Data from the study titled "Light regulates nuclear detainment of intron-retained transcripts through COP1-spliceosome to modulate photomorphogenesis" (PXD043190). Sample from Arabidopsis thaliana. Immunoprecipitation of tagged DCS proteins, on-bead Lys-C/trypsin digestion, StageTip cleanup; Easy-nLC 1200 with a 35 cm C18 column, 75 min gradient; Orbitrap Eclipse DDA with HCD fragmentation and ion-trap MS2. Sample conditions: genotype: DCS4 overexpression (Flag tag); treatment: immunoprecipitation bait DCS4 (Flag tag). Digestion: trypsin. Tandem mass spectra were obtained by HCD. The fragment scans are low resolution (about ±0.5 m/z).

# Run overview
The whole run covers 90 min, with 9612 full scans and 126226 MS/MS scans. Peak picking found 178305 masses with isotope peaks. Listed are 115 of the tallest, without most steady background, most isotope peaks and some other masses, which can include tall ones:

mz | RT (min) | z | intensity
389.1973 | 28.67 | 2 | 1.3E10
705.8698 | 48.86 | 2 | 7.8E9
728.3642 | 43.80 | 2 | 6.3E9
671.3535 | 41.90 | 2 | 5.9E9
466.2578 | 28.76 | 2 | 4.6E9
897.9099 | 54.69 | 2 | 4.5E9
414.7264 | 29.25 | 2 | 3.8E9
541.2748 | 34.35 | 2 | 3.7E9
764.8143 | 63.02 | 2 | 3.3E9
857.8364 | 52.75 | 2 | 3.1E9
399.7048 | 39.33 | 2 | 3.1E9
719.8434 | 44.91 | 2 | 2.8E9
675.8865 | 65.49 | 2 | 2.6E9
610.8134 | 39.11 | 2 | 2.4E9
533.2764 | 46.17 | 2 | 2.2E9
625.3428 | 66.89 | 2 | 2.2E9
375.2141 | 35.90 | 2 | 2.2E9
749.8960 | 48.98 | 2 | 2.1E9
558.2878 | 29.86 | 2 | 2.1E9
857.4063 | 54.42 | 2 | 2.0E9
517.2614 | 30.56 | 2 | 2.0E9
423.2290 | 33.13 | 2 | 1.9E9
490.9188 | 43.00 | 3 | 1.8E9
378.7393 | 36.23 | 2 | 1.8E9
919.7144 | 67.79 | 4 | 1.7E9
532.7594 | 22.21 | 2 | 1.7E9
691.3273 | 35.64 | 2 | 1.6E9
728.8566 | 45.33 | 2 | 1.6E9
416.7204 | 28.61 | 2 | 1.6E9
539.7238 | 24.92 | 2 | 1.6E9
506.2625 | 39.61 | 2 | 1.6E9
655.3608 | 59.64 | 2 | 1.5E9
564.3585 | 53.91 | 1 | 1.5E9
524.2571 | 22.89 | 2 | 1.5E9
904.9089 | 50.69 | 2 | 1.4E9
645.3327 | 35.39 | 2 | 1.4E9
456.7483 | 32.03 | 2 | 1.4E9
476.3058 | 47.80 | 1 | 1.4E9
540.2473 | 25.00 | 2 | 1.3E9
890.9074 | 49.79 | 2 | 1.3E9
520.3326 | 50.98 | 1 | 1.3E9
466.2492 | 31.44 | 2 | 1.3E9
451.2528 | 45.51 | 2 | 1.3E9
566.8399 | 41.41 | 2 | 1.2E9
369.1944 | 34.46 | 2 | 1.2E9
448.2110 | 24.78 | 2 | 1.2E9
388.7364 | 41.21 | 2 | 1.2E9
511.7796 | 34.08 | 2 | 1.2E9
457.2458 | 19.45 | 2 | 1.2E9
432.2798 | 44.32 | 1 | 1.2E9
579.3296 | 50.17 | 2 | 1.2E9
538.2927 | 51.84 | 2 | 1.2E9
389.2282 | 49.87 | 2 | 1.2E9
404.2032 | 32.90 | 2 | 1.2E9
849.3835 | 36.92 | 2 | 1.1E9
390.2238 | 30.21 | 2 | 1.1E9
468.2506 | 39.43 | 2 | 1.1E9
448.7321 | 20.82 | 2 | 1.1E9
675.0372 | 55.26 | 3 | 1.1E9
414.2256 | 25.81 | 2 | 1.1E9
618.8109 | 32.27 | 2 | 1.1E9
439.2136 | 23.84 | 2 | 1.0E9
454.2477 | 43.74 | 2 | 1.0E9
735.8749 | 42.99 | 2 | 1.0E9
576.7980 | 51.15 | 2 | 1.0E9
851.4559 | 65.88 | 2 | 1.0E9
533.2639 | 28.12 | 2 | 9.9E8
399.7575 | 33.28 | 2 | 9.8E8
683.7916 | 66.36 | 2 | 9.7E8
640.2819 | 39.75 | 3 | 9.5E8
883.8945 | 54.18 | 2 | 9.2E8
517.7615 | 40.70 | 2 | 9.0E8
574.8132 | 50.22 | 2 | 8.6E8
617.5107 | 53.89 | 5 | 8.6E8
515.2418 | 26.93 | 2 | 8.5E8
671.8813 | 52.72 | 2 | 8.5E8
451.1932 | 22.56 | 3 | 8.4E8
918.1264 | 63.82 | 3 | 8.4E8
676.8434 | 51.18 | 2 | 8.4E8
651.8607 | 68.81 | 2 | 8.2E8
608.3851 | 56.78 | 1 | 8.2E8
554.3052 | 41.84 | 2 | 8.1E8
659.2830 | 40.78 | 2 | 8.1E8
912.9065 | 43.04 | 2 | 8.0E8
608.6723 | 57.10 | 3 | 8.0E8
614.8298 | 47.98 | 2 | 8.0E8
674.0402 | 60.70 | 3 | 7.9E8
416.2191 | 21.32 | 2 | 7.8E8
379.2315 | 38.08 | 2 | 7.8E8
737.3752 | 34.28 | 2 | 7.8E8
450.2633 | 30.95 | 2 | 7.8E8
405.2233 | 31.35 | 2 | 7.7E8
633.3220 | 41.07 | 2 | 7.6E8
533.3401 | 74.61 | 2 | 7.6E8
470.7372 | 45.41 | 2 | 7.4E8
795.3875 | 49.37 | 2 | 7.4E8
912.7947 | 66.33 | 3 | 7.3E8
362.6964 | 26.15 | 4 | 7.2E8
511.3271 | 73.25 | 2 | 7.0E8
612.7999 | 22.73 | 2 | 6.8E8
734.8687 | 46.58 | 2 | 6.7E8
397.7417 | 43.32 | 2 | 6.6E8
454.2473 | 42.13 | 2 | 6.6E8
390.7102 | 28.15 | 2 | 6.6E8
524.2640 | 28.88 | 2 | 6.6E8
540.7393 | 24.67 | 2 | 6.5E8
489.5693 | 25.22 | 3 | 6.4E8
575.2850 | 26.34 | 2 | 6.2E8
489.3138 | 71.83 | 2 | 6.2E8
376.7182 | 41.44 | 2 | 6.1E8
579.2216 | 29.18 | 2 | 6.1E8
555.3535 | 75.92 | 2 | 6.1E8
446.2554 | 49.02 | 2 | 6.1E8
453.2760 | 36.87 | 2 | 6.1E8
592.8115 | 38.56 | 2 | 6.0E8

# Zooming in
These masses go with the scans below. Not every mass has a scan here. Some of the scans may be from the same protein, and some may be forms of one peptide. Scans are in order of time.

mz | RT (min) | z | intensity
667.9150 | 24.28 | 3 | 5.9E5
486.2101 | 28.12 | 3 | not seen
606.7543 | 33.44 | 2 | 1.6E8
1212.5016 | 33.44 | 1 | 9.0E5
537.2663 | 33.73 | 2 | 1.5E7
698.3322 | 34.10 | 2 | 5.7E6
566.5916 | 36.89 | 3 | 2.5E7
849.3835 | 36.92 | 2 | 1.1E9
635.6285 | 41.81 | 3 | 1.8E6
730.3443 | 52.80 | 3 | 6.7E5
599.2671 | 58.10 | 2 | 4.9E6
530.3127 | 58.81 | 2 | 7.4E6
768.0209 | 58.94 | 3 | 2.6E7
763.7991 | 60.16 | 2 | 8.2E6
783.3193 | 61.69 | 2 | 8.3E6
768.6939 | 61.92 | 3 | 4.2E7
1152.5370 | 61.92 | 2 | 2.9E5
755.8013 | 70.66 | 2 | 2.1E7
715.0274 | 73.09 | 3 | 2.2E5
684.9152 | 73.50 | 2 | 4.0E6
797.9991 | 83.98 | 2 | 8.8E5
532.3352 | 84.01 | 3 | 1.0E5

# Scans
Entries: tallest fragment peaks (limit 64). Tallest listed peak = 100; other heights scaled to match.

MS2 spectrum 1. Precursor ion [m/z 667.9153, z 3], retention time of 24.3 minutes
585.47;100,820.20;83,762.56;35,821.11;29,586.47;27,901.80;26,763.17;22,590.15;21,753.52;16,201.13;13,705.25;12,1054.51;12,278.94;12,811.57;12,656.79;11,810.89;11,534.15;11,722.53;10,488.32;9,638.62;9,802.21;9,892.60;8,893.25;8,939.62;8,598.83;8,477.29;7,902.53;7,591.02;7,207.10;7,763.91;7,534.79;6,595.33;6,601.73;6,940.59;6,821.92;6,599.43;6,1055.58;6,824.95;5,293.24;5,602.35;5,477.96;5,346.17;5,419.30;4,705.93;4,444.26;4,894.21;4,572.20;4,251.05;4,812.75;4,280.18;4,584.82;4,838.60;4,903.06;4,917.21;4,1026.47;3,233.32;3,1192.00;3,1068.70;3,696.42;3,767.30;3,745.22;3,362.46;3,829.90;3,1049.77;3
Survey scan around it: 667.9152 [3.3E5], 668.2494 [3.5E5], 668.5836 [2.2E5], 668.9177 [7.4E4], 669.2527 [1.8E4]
Likeliest peptide: EAYDDDD[-18.0106]EDDDHPGGAQR (prob. 0.45); alternatively EAYDDD[-18.0106]DEDDDHPGGAQR (prob. 0.15); alternatively EAYDDDDE[-18.0106]DDDHPGGAQR (prob. 0.10); alternatively EAYDDDDEDD[-18.0106]DHPGGAQR (prob. 0.05); alternatively something unlisted (prob. 0.25)
Source protein: Chaperone protein dnaJ 3 (ATJ3, Q94AW8), if the peptide is right
Annotation for the first candidate: 201.13 b_2; 293.24 y_6++; 419.30 y_8++; 488.32 y_5; 534.15 y_10++; 585.47 y_6; 586.47 y_6 iso1; 598.83 y_11++; 638.62 y_12-H2O++; 705.25 y_13++; 722.53 y_7; 753.52 y_14-H2O++; 762.56 y_14++; 810.89 y_15-H2O++; 820.20 y_15++; 892.60 y_16-H2O++; 901.80 y_16++

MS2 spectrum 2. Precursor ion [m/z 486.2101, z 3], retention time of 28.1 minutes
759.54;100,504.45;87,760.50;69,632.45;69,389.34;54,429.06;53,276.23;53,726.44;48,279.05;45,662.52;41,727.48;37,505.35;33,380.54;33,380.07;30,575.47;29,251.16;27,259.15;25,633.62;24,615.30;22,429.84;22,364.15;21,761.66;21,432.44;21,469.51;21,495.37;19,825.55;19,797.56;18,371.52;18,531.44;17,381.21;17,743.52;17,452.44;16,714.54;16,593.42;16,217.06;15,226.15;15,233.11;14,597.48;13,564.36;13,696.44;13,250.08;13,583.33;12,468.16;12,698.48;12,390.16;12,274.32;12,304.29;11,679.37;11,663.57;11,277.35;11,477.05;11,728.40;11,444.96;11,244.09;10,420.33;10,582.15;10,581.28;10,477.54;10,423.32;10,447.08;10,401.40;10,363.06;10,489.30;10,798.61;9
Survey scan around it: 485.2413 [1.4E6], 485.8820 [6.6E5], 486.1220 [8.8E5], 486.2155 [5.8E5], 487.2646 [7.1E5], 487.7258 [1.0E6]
Likeliest peptide: YDTSDDQQDITR (prob. 0.99)
Source protein: Ribulose bisphosphate carboxylase/oxygenase activase, chloroplastic (RCA, P10896)
Annotation: 251.16 a_2; 276.23 y_2; 279.05 b_2; 380.07 b_3; 389.34 y_3; 390.16 y_3 iso1; 477.54 b_8++; 504.45 y_4; 505.35 y_4 iso1; 582.15 b_5; 632.45 y_5; 633.62 y_5 iso1

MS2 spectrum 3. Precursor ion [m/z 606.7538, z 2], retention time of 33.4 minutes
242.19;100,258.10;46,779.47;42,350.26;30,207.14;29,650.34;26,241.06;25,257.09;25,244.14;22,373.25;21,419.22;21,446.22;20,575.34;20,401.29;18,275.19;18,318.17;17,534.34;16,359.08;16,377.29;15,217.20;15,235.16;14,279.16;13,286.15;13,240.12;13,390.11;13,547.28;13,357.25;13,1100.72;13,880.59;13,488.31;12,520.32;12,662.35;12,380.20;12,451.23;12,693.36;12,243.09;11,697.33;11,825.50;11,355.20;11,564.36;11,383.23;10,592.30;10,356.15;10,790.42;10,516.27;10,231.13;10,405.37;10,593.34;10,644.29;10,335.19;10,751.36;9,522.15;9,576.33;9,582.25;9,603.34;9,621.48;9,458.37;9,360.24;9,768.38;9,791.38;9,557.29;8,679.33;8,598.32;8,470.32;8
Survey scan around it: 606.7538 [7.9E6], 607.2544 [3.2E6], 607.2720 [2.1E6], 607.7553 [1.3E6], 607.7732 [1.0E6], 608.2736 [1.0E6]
Likeliest peptide: GLAYDTSDDQQ (prob. 0.99)
Source protein: Ribulose bisphosphate carboxylase/oxygenase activase, chloroplastic (RCA, P10896)
Annotation: 242.19 b_3; 257.09 y_2-H2O; 258.10 y_2-NH3; 275.19 y_2; 377.29 a_4; 390.11 y_3; 405.37 b_4; 520.32 b_5; 592.30 y_5; 603.34 b_6-H2O; 621.48 b_6; 693.36 y_6

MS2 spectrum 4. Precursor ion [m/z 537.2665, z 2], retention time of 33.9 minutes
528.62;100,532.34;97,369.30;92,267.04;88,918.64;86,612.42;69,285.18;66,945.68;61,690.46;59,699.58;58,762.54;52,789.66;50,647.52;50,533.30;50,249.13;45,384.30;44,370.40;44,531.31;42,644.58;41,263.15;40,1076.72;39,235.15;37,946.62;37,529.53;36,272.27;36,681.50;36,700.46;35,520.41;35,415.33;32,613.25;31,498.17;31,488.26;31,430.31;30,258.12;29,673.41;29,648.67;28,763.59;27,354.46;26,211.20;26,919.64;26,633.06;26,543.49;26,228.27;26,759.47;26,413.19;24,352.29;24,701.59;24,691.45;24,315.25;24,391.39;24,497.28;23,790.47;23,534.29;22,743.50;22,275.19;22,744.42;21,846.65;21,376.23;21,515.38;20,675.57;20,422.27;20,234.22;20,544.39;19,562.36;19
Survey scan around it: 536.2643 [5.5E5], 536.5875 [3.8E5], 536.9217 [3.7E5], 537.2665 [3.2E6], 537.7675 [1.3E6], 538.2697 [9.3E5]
Likeliest peptide: KGEDLFVEH (prob. 0.99)
Source protein: Chaperone protein dnaJ 3 (ATJ3, Q94AW8) (or a close relative)
Annotation: 285.18 y_2; 315.25 b_3; 384.30 y_3; 413.19 b_4-NH3; 430.31 b_4; 528.62 p-H2O++; 531.31 y_4; 543.49 b_5; 644.58 y_5; 673.41 b_6-NH3; 690.46 b_6; 691.45 b_6 iso1; 759.47 y_6; 789.66 b_7; 790.47 b_7 iso1; 918.64 b_8; 919.64 b_8 iso1; 945.68 y_8; 946.62 y_8 iso1

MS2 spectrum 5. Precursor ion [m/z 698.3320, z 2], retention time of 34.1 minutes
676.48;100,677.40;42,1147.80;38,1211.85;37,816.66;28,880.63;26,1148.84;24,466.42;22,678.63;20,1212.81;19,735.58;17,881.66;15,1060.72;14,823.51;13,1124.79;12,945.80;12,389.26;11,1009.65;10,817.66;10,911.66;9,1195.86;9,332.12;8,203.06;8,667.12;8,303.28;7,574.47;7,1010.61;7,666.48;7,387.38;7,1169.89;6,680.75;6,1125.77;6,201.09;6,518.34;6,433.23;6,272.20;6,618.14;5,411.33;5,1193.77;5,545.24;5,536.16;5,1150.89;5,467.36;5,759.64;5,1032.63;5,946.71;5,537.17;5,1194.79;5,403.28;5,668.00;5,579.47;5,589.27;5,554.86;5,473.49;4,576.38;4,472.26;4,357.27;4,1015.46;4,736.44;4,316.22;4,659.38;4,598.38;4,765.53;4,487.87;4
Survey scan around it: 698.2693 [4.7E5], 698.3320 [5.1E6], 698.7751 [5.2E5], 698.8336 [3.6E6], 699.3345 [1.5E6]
Likeliest peptide: AISDEGM[+15.9949]PIYQR (prob. 0.99)
Source protein: Chaperone protein dnaJ 3 (ATJ3, Q94AW8) (or a close relative)
Annotation: 272.20 b_3; 303.28 y_2; 387.38 b_4; 466.42 y_3; 467.36 y_3 iso1; 579.47 y_4; 676.48 y_5; 677.40 y_5 iso1; 823.51 y_6; 880.63 y_7; 881.66 y_7 iso1; 1009.65 y_8; 1010.61 y_8 iso1; 1124.79 y_9; 1125.77 y_9 iso1; 1211.85 y_10; 1212.81 y_10 iso1

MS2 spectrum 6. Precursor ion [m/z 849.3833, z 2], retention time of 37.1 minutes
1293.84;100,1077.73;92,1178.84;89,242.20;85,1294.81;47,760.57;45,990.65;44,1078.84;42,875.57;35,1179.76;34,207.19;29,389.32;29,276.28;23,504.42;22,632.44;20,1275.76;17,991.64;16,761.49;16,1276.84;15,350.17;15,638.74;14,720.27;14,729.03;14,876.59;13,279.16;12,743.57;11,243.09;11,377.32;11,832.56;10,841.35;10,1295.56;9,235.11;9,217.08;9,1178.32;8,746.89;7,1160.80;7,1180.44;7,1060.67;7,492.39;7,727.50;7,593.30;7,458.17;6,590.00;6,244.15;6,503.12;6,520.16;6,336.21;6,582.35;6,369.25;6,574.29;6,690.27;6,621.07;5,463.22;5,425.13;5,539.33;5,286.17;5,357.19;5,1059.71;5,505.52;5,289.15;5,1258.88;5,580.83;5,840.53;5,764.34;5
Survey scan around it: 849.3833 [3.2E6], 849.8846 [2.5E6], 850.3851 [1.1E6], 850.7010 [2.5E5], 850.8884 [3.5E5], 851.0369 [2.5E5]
Relative to scan 2, this peptide measures about 241.14 Da heavier. Shared peaks include that scan's y_2, y_3, y_4 and y_5.
Likeliest peptide: GLAYDTSDDQQDITR (prob. 0.99)
Source protein: Ribulose bisphosphate carboxylase/oxygenase activase, chloroplastic (RCA, P10896)
Annotation: 242.20 b_3; 276.28 y_2; 377.32 a_4; 389.32 y_3; 492.39 a_5; 504.42 y_4; 505.52 y_4 iso1; 539.33 y_9++; 590.00 y_10++; 593.30 a_6; 632.44 y_5; 729.03 y_12++; 743.57 y_6-NH3; 760.57 y_6; 761.49 y_6 iso1; 840.53 p-H2O++; 841.35 p-NH3++; 875.57 y_7; 876.59 y_7 iso1; 990.65 y_8; 991.64 y_8 iso1; 1059.71 y_9-H2O; 1060.67 y_9-NH3; 1077.73 y_9; 1078.84 y_9 iso1; 1160.80 y_10-H2O; 1178.84 y_10; 1179.76 y_10 iso1; 1275.76 y_11-H2O; 1276.84 y_11-H2O iso1; 1293.84 y_11; 1294.81 y_11 iso1

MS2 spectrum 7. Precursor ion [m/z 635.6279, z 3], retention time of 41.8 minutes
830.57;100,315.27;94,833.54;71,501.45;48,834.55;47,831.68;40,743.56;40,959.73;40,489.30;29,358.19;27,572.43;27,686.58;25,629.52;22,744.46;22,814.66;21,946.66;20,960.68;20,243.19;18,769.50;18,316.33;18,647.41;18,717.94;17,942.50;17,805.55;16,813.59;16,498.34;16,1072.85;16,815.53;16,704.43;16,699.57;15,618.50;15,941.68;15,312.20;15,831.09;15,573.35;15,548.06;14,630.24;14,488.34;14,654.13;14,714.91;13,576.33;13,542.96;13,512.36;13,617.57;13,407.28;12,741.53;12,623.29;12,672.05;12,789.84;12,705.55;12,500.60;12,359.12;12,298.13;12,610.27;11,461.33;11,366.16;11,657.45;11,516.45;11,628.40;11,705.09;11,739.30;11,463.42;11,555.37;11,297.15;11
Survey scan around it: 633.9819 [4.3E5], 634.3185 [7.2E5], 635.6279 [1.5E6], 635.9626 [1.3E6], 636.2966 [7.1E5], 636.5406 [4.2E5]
Likeliest peptide: PIM[+15.9949]MSAGELESGNAGEPAK (prob. 0.70); alternatively PIMM[+15.9949]SAGELESGNAGEPAK (prob. 0.25)
Source protein: Ribulose bisphosphate carboxylase/oxygenase activase, chloroplastic (RCA, P10896)
Annotation for the first candidate: 315.27 y_3; 489.30 b_4; 501.45 y_5; 572.43 y_6; 576.33 b_5; 647.41 b_6; 686.58 y_7; 704.43 b_7; 743.56 y_8; 744.46 y_8 iso1; 830.57 y_9; 833.54 b_8; 834.55 b_8 iso1; 946.66 b_9; 959.73 y_10; 960.68 y_10 iso1; 1072.85 y_11

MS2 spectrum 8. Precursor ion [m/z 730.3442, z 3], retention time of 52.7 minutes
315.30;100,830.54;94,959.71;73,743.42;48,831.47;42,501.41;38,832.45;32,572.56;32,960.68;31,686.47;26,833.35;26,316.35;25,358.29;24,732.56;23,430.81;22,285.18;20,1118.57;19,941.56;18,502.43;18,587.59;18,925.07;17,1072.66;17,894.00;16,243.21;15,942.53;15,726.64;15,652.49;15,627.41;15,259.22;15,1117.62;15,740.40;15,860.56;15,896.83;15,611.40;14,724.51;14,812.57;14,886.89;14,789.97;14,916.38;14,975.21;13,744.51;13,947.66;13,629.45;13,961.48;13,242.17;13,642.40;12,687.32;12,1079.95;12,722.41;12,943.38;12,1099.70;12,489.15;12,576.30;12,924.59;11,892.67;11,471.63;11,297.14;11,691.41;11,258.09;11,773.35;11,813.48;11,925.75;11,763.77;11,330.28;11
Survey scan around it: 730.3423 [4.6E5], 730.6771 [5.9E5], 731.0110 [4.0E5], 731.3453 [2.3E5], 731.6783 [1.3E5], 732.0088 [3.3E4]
Likeliest peptide: GINPIM[+15.9949]MSAGELESGNAGEPAK (prob. 0.80); alternatively GINPIMM[+15.9949]SAGELESGNAGEPAK (prob. 0.15)
Source protein: Ribulose bisphosphate carboxylase/oxygenase activase, chloroplastic (RCA, P10896)
Annotation for the first candidate: 285.18 b_3; 315.30 y_3; 501.41 y_5; 572.56 y_6; 642.40 b_6; 686.47 y_7; 687.32 y_7 iso1; 743.42 y_8; 744.51 y_8 iso1; 830.54 y_9; 831.47 y_9 iso1; 860.56 b_8; 941.56 y_10-H2O; 959.71 y_10; 960.68 y_10 iso1; 1072.66 y_11; 1117.62 b_11

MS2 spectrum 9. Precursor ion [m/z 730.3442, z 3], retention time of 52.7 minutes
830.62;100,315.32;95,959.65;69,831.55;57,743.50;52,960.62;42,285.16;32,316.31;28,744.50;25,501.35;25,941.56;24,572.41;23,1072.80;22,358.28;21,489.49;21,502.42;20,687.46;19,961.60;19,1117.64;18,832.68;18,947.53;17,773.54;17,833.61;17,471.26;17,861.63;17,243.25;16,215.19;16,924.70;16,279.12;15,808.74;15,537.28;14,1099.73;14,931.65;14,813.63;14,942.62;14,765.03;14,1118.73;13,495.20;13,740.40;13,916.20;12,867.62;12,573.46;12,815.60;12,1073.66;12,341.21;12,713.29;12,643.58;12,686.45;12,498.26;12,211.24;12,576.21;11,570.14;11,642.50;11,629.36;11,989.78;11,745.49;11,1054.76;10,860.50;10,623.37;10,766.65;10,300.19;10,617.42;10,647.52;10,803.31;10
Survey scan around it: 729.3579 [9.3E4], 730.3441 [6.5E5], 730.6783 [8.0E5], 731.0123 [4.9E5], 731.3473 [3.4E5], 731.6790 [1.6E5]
Likeliest peptide: GINPIM[+15.9949]MSAGELESGNAGEPAK (prob. 0.80); alternatively GINPIMM[+15.9949]SAGELESGNAGEPAK (prob. 0.20)
Source protein: Ribulose bisphosphate carboxylase/oxygenase activase, chloroplastic (RCA, P10896)
Annotation for the first candidate: 285.16 b_3; 315.32 y_3; 501.35 y_5; 572.41 y_6; 642.50 b_6; 686.45 y_7; 743.50 y_8; 744.50 y_8 iso1; 773.54 b_7; 830.62 y_9; 831.55 y_9 iso1; 860.50 b_8; 931.65 b_9; 941.56 y_10-H2O; 942.62 y_10-H2O iso1; 959.65 y_10; 960.62 y_10 iso1; 1072.80 y_11; 1073.66 y_11 iso1; 1117.64 b_11; 1118.73 b_11 iso1

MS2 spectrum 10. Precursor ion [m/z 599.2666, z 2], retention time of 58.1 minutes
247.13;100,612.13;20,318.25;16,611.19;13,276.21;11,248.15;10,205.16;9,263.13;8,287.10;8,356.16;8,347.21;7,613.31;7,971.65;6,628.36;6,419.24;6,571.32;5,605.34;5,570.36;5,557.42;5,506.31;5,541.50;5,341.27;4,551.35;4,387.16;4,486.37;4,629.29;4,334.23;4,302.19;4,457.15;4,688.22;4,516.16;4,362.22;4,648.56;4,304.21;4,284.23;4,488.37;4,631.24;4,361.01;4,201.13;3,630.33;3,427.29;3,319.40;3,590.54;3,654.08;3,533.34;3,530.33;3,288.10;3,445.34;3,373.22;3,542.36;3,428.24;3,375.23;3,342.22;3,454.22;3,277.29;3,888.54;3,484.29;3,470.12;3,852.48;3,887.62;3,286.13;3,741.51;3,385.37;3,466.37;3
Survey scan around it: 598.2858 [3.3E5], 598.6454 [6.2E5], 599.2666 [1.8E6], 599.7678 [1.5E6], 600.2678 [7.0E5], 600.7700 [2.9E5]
Likeliest peptide: GM[+15.9949]VDSVFQAPM (prob. 0.99)
Source protein: Ribulose bisphosphate carboxylase/oxygenase activase, chloroplastic (RCA, P10896)
Annotation: 205.16 b_2; 247.13 y_2; 276.21 a_3; 286.13 b_3-H2O; 304.21 b_3; 318.25 y_3; 419.24 b_4; 506.31 b_5; 605.34 b_6; 852.48 a_8

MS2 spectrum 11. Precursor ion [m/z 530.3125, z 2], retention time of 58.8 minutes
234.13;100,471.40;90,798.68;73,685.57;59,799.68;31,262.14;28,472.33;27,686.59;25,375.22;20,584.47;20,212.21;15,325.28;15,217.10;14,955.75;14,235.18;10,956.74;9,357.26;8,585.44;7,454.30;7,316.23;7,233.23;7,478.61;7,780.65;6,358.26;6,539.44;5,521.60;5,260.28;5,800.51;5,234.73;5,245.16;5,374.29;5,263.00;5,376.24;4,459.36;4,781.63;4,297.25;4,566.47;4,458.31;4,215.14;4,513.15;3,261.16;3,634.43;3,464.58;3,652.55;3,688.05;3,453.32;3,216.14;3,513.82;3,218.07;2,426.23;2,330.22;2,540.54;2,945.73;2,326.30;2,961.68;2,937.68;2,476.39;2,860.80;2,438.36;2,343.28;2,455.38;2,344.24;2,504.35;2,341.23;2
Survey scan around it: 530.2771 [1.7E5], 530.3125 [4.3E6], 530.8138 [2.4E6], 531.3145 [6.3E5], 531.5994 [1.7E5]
Likeliest peptide: NFLTLPNIK (prob. 0.99)
Source protein: Ribulose bisphosphate carboxylase/oxygenase activase, chloroplastic (RCA, P10896)
Annotation: 234.13 a_2; 245.16 b_2-NH3; 260.28 y_2; 262.14 b_2; 374.29 y_3; 375.22 b_3; 376.24 b_3 iso1; 458.31 b_4-H2O; 459.36 b_4-NH3; 471.40 y_4; 472.33 y_4 iso1; 476.39 b_4; 584.47 y_5; 585.44 y_5 iso1; 685.57 y_6; 780.65 y_7-H2O; 798.68 y_7; 799.68 y_7 iso1; 945.73 y_8

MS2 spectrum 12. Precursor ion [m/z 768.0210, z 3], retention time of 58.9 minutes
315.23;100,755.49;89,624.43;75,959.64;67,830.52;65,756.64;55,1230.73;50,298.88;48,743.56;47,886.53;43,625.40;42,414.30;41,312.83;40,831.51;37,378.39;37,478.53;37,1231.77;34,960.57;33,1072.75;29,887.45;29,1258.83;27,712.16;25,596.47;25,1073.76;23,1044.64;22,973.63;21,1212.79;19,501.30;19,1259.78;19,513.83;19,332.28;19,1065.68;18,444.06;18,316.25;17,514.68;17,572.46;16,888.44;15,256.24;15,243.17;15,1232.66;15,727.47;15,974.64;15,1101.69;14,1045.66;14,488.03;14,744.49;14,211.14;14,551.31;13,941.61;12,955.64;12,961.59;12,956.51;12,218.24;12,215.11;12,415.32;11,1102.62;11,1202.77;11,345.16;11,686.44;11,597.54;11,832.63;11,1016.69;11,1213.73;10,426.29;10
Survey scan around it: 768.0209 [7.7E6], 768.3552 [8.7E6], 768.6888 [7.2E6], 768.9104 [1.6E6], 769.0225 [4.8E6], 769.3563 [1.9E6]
Likeliest peptide: M[+15.9949]GINPIMMS[-18.0106]AGELESGNAGEPAK (prob. 0.75); alternatively MGINPIM[+15.9949]MS[-18.0106]AGELESGNAGEPAK (prob. 0.10); alternatively something unlisted (prob. 0.15)
Source protein: Ribulose bisphosphate carboxylase/oxygenase activase, chloroplastic (RCA, P10896)
Annotation for the first candidate: 218.24 y_2; 315.23 y_3; 414.30 b_4-H2O; 501.30 y_5; 551.31 b_11++; 572.46 y_6; 686.44 y_7; 743.56 y_8; 744.49 y_8 iso1; 755.49 b_7-H2O; 756.64 b_7-H2O iso1; 830.52 y_9; 831.51 y_9 iso1; 886.53 b_8-H2O; 887.45 b_8-H2O iso1; 941.61 y_10-H2O; 955.64 b_9-H2O; 959.64 y_10; 960.57 y_10 iso1; 973.63 b_9; 974.64 b_9 iso1; 1016.69 a_10; 1044.64 b_10; 1045.66 b_10 iso1; 1072.75 y_11; 1073.76 y_11 iso1; 1101.69 b_11; 1102.62 b_11 iso1; 1230.73 b_12; 1231.77 b_12 iso1; 1258.83 y_13; 1259.78 y_13 iso1

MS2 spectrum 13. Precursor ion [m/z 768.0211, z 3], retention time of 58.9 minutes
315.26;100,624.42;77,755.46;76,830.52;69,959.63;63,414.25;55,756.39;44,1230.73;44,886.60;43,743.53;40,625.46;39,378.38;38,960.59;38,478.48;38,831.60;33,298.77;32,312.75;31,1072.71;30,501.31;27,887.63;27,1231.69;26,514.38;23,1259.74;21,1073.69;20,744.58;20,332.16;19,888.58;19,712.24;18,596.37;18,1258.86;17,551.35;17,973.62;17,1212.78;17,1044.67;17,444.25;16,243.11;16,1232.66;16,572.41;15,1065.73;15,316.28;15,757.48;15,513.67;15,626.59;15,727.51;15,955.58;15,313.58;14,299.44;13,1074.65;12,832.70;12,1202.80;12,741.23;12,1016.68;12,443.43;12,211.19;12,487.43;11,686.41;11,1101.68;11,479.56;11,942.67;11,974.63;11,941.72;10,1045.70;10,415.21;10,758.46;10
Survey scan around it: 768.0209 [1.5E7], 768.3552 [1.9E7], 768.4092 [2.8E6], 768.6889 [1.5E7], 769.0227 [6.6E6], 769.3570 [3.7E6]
Likeliest peptide: M[+15.9949]GINPIMMS[-18.0106]AGELESGNAGEPAK (prob. 0.50); alternatively MGINPIMM[+15.9949]S[-18.0106]AGELESGNAGEPAK (prob. 0.20); alternatively MGINPIM[+15.9949]MS[-18.0106]AGELESGNAGEPAK (prob. 0.15); alternatively something unlisted (prob. 0.15)
Source protein: Ribulose bisphosphate carboxylase/oxygenase activase, chloroplastic (RCA, P10896)
Annotation for the first candidate: 315.26 y_3; 444.25 y_4; 501.31 y_5 or a_5; 551.35 b_11++; 572.41 y_6; 624.42 b_6-H2O; 625.46 b_6-H2O iso1; 686.41 y_7; 743.53 y_8; 744.58 y_8 iso1; 755.46 b_7-H2O; 756.39 b_7-H2O iso1; 830.52 y_9; 831.60 y_9 iso1; 886.60 b_8-H2O; 955.58 b_9-H2O; 959.63 y_10; 960.59 y_10 iso1; 973.62 b_9; 974.63 b_9 iso1; 1044.67 b_10; 1045.70 b_10 iso1; 1072.71 y_11; 1073.69 y_11 iso1; 1101.68 b_11; 1230.73 b_12; 1231.69 b_12 iso1; 1258.86 y_13

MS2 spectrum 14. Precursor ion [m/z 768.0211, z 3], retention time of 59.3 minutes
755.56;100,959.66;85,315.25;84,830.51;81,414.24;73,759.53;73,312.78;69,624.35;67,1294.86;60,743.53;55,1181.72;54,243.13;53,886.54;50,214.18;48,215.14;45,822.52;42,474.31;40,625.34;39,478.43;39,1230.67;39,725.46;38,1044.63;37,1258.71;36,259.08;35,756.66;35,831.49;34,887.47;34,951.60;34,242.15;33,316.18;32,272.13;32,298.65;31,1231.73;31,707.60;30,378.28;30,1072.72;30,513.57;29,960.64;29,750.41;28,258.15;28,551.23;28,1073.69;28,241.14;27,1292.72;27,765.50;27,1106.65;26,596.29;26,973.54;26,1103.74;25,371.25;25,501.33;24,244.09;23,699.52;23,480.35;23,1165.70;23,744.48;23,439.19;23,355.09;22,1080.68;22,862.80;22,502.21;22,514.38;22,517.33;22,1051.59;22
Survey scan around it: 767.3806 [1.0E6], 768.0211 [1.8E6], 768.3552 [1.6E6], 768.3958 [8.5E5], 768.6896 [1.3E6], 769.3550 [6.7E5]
Likeliest peptide: M[+15.9949]GINPIMMS[-18.0106]AGELESGNAGEPAK (prob. 0.65); alternatively MGINPIM[+15.9949]MS[-18.0106]AGELESGNAGEPAK (prob. 0.05); alternatively something unlisted (prob. 0.30)
Source protein: Ribulose bisphosphate carboxylase/oxygenase activase, chloroplastic (RCA, P10896), if the peptide is right
Annotation for the first candidate: 315.25 y_3; 480.35 y_10++; 501.33 y_5 or a_5; 551.23 b_11++; 743.53 y_8; 744.48 y_8 iso1; 765.50 y_16++; 830.51 y_9; 831.49 y_9 iso1; 886.54 b_8-H2O; 887.47 b_8-H2O iso1; 959.66 y_10; 960.64 y_10 iso1; 973.54 b_9; 1044.63 b_10; 1072.72 y_11; 1230.67 b_12; 1231.73 b_12 iso1; 1258.71 y_13

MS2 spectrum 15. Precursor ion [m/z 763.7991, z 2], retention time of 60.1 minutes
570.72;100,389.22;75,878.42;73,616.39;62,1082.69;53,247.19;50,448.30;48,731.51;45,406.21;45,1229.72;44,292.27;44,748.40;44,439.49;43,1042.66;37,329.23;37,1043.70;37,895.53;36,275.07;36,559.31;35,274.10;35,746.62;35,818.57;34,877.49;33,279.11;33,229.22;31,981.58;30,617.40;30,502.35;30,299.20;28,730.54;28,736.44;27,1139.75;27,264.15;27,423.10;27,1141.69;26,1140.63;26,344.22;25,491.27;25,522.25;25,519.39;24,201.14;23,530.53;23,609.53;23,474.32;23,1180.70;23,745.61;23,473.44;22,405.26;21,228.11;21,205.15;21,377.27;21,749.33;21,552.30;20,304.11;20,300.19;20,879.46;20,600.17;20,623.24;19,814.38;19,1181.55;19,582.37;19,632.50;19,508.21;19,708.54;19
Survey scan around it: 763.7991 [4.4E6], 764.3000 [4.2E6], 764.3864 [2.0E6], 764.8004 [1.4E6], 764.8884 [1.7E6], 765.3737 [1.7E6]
Likeliest peptide: QYNLDNM[+15.9949]MDGFY (prob. 0.98)
Source protein: Ribulose bisphosphate carboxylase/oxygenase activase, chloroplastic (RCA, P10896)
Annotation: 264.15 a_2; 274.10 b_2-H2O; 275.07 b_2-NH3; 292.27 b_2; 329.23 y_2; 389.22 b_3-NH3; 406.21 b_3; 491.27 a_4; 502.35 b_4-NH3; 519.39 b_4; 616.39 b_5-H2O; 748.40 b_6; 749.33 b_6 iso1; 878.42 b_7-NH3; 879.46 b_7-NH3 iso1; 895.53 b_7

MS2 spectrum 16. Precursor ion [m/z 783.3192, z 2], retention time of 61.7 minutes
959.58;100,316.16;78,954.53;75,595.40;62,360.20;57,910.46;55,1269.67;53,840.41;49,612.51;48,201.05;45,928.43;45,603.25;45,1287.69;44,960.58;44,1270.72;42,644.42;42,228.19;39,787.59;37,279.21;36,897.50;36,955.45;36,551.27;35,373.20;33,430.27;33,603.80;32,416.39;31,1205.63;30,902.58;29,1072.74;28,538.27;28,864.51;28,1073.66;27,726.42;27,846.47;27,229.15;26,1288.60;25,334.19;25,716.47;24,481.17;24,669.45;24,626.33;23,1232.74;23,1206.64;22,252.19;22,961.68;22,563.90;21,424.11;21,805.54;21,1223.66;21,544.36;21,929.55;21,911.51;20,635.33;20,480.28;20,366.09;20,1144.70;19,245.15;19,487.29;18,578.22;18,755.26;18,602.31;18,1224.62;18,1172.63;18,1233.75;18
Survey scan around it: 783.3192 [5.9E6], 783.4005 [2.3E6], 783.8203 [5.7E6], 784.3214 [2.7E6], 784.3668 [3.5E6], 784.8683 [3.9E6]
Likeliest peptide: EGM[+15.9949]GGGGGGHDPFDIF (prob. 0.80); alternatively something unlisted (prob. 0.20)
Source protein: Chaperone protein dnaJ 3 (ATJ3, Q94AW8) (or a close relative), if the peptide is right
Annotation: 279.21 y_2; 316.16 b_3-H2O; 334.19 b_3; 373.20 b_4-H2O; 430.27 b_5-H2O; 487.29 b_6-H2O; 544.36 b_7-H2O; 644.42 b_14++; 910.46 b_11-H2O; 911.51 b_11-H2O iso1; 928.43 b_11; 929.55 b_11 iso1; 1172.63 b_13; 1232.74 y_13; 1233.75 y_13 iso1; 1287.69 b_14; 1288.60 b_14 iso1

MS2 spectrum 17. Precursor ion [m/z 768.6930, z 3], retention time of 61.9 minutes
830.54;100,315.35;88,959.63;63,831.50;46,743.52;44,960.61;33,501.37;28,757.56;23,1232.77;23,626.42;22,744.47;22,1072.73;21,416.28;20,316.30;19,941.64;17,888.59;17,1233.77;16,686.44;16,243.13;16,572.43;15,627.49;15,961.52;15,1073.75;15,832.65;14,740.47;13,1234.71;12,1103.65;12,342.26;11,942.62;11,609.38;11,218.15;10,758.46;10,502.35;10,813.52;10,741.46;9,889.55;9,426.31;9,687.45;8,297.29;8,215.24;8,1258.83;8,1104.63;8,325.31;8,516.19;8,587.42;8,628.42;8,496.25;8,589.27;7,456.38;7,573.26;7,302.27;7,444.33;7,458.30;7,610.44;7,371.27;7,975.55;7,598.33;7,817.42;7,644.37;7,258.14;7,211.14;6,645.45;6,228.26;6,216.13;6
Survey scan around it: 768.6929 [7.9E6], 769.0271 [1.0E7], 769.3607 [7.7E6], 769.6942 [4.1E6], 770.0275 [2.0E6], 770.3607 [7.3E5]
Likeliest peptide: MGINPIMMSAGELESGNAGEPAK (prob. 0.99)
Source protein: Ribulose bisphosphate carboxylase/oxygenase activase, chloroplastic (RCA, P10896)
Annotation: 218.15 y_2; 297.29 y_3-H2O; 302.27 b_3; 315.35 y_3; 416.28 b_4; 426.31 y_4-H2O; 444.33 y_4; 501.37 y_5; 502.35 y_5 iso1; 572.43 y_6; 573.26 y_6 iso1; 609.38 b_6-NH3; 626.42 b_6; 686.44 y_7; 687.45 y_7 iso1; 740.47 b_7-NH3; 743.52 y_8; 744.47 y_8 iso1; 757.56 b_7; 758.46 b_7 iso1; 813.52 y_9-NH3; 830.54 y_9; 831.50 y_9 iso1; 888.59 b_8; 889.55 b_8 iso1; 941.64 y_10-H2O; 942.62 y_10-H2O iso1; 959.63 y_10; 960.61 y_10 iso1; 975.55 b_9; 1072.73 y_11; 1073.75 y_11 iso1; 1103.65 b_11; 1104.63 b_11 iso1; 1232.77 b_12; 1233.77 b_12 iso1; 1258.83 y_13

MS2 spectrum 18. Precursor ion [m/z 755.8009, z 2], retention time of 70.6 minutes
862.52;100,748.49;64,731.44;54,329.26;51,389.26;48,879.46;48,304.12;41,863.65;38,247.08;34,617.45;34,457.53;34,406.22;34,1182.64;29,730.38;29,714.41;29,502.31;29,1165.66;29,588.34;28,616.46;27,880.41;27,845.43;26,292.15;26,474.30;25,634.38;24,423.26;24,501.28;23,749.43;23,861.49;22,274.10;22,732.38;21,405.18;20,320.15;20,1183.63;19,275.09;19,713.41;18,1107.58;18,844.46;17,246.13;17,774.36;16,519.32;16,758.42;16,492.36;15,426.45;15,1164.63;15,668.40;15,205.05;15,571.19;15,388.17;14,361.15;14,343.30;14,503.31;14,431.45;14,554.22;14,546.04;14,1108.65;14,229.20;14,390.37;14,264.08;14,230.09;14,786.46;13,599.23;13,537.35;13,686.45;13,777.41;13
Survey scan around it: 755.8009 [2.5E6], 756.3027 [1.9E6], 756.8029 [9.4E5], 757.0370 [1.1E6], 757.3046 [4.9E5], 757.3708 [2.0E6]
Relative to scan 15, this peptide measures about 16.00 Da lighter. Recurring here: scan 15's b_2, b_3, b_4, b_6 and y_2. Shifted by that mass: scan 15's b_7 to 879.46.
Likeliest peptide: QYNLDNMMDGFY (prob. 0.99)
Source protein: Ribulose bisphosphate carboxylase/oxygenase activase, chloroplastic (RCA, P10896)
Annotation: 292.15 b_2; 329.26 y_2; 388.17 b_3-H2O; 389.26 b_3-NH3; 390.37 b_3-NH3 iso1; 406.22 b_3; 501.28 y_4 or b_4-H2O; 502.31 b_4-NH3; 519.32 b_4; 634.38 b_5; 730.38 b_6-H2O; 748.49 b_6; 749.43 b_6 iso1; 861.49 b_7-H2O; 879.46 b_7; 880.41 b_7 iso1; 1107.58 b_9-H2O; 1108.65 b_9-H2O iso1; 1164.63 b_10-H2O; 1182.64 b_10; 1183.63 b_10 iso1

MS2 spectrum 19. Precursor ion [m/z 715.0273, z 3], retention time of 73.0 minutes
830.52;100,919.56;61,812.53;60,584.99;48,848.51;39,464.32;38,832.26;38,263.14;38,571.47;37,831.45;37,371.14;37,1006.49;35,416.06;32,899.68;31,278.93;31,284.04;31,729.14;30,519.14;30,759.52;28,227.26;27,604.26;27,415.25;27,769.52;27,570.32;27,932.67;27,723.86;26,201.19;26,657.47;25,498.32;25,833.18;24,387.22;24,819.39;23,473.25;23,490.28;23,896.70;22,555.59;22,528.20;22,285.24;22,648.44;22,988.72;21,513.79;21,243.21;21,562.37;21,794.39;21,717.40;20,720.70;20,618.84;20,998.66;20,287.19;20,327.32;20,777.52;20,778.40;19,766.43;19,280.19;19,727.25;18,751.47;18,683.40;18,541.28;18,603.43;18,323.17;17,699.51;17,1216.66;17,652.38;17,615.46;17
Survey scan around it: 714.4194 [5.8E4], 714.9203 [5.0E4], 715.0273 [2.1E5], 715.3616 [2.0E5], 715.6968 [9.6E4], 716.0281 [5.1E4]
Likeliest peptide: LLGFGDLGGPPLSAAEEYSLH (prob. 0.99)
Source protein: Appr-1-p processing enzyme family protein (At1g69340, Q94JV1)
Annotation: 227.26 b_2; 284.04 b_3; 464.32 b_10++; 519.14 y_4; 603.43 b_6; 648.44 y_5 or b_14++; 657.47 y_12++; 777.52 y_6; 830.52 b_9; 831.45 b_9 iso1; 848.51 y_7; 919.56 y_8; 1006.49 y_9; 1216.66 y_11

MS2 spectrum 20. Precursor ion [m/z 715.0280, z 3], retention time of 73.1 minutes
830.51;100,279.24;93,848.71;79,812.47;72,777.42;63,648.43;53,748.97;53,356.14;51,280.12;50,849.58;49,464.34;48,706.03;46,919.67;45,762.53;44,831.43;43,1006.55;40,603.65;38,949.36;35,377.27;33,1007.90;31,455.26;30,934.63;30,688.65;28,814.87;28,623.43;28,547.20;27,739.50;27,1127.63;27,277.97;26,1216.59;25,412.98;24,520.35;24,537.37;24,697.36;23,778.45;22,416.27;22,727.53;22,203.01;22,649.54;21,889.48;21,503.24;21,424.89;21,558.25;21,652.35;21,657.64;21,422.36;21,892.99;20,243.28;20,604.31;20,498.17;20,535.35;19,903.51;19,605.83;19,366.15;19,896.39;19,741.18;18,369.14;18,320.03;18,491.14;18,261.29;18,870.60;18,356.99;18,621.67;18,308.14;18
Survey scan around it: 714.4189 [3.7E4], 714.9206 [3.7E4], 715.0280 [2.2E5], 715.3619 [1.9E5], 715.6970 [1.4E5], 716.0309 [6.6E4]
Same precursor as scan 19 and at about the same time. Shared peaks include scan 19's b_9, b_10++, y_6, y_7, y_8, y_9, y_11 and y_12++.
Likeliest peptide: LLGFGDLGGPPLSAAEEYSLH (prob. 0.90)
Source protein: Appr-1-p processing enzyme family protein (At1g69340, Q94JV1)
Annotation: 356.14 y_3; 356.99 y_3 iso1; 424.89 y_7++; 455.26 b_10-H2O++; 464.34 b_10++; 648.43 y_5; 649.54 y_5 iso1; 657.64 y_12++; 739.50 b_16-H2O++; 777.42 y_6; 778.45 y_6 iso1; 830.51 b_9; 831.43 b_9 iso1; 848.71 y_7; 849.58 y_7 iso1; 919.67 y_8; 1006.55 y_9; 1216.59 y_11

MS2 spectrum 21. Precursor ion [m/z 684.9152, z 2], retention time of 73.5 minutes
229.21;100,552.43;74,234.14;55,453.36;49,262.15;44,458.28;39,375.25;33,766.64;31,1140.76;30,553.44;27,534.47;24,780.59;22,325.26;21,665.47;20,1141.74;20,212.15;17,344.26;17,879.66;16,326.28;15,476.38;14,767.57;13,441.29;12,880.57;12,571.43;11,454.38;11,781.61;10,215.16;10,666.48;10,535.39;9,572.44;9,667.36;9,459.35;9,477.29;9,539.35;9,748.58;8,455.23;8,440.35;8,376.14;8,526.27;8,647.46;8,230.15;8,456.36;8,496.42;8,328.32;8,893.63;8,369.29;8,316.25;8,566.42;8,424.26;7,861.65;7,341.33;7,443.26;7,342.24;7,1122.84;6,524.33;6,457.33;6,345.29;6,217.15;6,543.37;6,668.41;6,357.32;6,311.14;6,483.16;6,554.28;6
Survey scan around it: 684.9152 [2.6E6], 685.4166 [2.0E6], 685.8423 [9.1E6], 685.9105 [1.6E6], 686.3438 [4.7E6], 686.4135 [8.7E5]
Compared with scan 11, this peptide measures about 309.21 Da heavier. The peaks in common include that scan's b_2, b_3 and b_4. Moved by the same mass: scan 11's y_4 to 780.59 (y_7 here), y_5 to 893.63 (y_8 here).
Likeliest peptide: NFLTLPNIKVPL (prob. 0.99)
Source protein: Ribulose bisphosphate carboxylase/oxygenase activase, chloroplastic (RCA, P10896)
Annotation: 212.15 y_2-NH3; 229.21 y_2; 234.14 a_2; 262.15 b_2; 328.32 y_3; 357.32 b_3-H2O; 375.25 b_3; 376.14 b_3 iso1; 456.36 y_4; 458.28 b_4-H2O; 476.38 b_4; 552.43 y_5-NH3; 553.44 y_5-NH3 iso1; 571.43 b_5-H2O; 665.47 y_6-H2O; 780.59 y_7; 781.61 y_7 iso1; 893.63 y_8; 1122.84 b_10-H2O; 1140.76 b_10; 1141.74 b_10 iso1

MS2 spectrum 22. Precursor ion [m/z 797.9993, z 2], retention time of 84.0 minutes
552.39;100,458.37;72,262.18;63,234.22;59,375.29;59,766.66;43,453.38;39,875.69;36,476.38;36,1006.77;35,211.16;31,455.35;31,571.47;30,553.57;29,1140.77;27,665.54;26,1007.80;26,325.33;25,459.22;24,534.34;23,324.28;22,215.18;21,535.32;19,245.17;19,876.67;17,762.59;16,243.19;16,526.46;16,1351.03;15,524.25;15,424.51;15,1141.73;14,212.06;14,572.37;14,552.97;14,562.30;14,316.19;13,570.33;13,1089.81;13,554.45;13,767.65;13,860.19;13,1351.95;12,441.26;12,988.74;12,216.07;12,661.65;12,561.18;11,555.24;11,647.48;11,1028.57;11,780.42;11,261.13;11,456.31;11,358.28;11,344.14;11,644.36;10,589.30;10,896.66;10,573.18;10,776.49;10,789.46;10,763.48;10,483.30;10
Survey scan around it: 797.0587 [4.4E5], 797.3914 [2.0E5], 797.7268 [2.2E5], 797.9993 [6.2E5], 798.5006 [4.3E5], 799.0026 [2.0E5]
Compared with scan 21, this peptide measures about 226.17 Da heavier. The peaks in common include scan 21's b_2, b_3, b_4 and b_10. Moved by the same mass: scan 21's y_2 to 455.35 (y_4 here), y_3 to 554.45 (y_5 here), y_7 to 1006.77 (y_9 here).
Likeliest peptide: NFLTLPNIKVPLIL (prob. 0.99)
Source protein: Ribulose bisphosphate carboxylase/oxygenase activase, chloroplastic (RCA, P10896)
Annotation: 234.22 a_2; 245.17 b_2-NH3 or y_2; 262.18 b_2; 358.28 b_3-NH3 or y_3; 375.29 b_3; 455.35 y_4; 456.31 y_4 iso1; 458.37 b_4-H2O; 476.38 b_4; 554.45 y_5; 571.47 b_5-H2O; 589.30 b_5; 665.54 y_6-NH3; 896.66 b_8-NH3; 988.74 y_9-H2O; 1006.77 y_9; 1007.80 y_9 iso1; 1140.77 b_10; 1141.73 b_10 iso1; 1351.03 b_12; 1351.95 b_12 iso1

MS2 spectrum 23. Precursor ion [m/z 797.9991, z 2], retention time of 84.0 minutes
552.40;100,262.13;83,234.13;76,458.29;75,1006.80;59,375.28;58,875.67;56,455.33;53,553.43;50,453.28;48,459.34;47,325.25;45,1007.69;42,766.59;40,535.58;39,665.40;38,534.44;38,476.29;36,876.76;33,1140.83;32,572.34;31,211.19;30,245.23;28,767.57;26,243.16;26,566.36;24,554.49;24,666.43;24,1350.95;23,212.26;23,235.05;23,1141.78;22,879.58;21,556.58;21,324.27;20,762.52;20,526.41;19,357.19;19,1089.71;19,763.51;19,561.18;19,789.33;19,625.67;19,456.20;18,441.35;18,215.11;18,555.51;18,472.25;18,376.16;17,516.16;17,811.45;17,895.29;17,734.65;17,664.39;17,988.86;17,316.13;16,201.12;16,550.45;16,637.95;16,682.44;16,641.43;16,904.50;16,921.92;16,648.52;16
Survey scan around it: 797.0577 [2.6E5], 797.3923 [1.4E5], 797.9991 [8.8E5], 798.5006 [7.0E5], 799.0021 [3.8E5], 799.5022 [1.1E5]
Same precursor as scan 22 and at about the same time. Recurring here: that scan's b_2, b_3, b_4, b_10, b_12, y_4 and y_9.
Likeliest peptide: NFLTLPNIKVPLIL (prob. 0.99)
Source protein: Ribulose bisphosphate carboxylase/oxygenase activase, chloroplastic (RCA, P10896)
Annotation: 234.13 a_2; 245.23 y_2; 262.13 b_2; 357.19 b_3-H2O; 375.28 b_3; 376.16 b_3 iso1; 455.33 y_4; 456.20 y_4 iso1; 458.29 b_4-H2O; 476.29 b_4; 572.34 b_5-NH3; 682.44 y_6; 789.33 p-H2O++; 1006.80 y_9; 1007.69 y_9 iso1; 1140.83 b_10; 1141.78 b_10 iso1; 1350.95 b_12

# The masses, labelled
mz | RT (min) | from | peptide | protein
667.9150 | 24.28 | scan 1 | EAYDDDD[-18.0106]EDDDHPGGAQR (only a guess) | ATJ3, if the peptide is right
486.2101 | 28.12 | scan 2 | YDTSDDQQDITR | RCA
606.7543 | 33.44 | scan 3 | GLAYDTSDDQQ | RCA
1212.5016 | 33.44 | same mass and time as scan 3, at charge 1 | GLAYDTSDDQQ | RCA
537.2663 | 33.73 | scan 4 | KGEDLFVEH | ATJ3 (or a close relative)
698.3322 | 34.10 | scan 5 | AISDEGM[+15.9949]PIYQR | ATJ3 (or a close relative)
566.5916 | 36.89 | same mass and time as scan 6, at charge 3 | GLAYDTSDDQQDITR | RCA
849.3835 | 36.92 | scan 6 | GLAYDTSDDQQDITR | RCA
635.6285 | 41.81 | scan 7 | PIM[+15.9949]MSAGELESGNAGEPAK (site uncertain) | RCA
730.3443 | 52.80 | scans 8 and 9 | GINPIM[+15.9949]MSAGELESGNAGEPAK (site uncertain) | RCA
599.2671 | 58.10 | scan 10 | GM[+15.9949]VDSVFQAPM | RCA
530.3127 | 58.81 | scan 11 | NFLTLPNIK | RCA
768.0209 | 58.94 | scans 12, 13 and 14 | M[+15.9949]GINPIMMS[-18.0106]AGELESGNAGEPAK (site uncertain) | RCA
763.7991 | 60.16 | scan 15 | QYNLDNM[+15.9949]MDGFY | RCA
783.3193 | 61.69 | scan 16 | EGM[+15.9949]GGGGGGHDPFDIF (uncertain) | ATJ3 (or a close relative), if the peptide is right
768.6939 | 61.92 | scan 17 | MGINPIMMSAGELESGNAGEPAK | RCA
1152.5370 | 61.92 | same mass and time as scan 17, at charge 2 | MGINPIMMSAGELESGNAGEPAK | RCA
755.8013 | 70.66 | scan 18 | QYNLDNMMDGFY | RCA
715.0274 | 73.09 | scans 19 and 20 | LLGFGDLGGPPLSAAEEYSLH | Appr-1-p processing enzyme family protein (Q94JV1)
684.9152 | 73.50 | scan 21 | NFLTLPNIKVPL | RCA
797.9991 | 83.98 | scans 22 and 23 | NFLTLPNIKVPLIL | RCA
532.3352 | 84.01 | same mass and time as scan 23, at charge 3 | NFLTLPNIKVPLIL | RCA

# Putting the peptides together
- Scans 2, 3, 6, 7, 8, 9, 10, 11, 12, 13, 15, 17, 18, 21, 22 and 23: 11 peptides of Ribulose bisphosphate carboxylase/oxygenase activase, chloroplastic (RCA, P10896). These scans cover residues 73-87, 90-100, 121-132, 148-161 and 182-204 of its 474 residues. Scan 14 may belong here too.
- Scans 4 and 5: 2 peptides of Chaperone protein dnaJ 3 (ATJ3, Q94AW8). These scans cover residues 268-276 and 316-327 of its 420 residues. Each could also come from a close relative. Scans 1 and 16 may belong here too.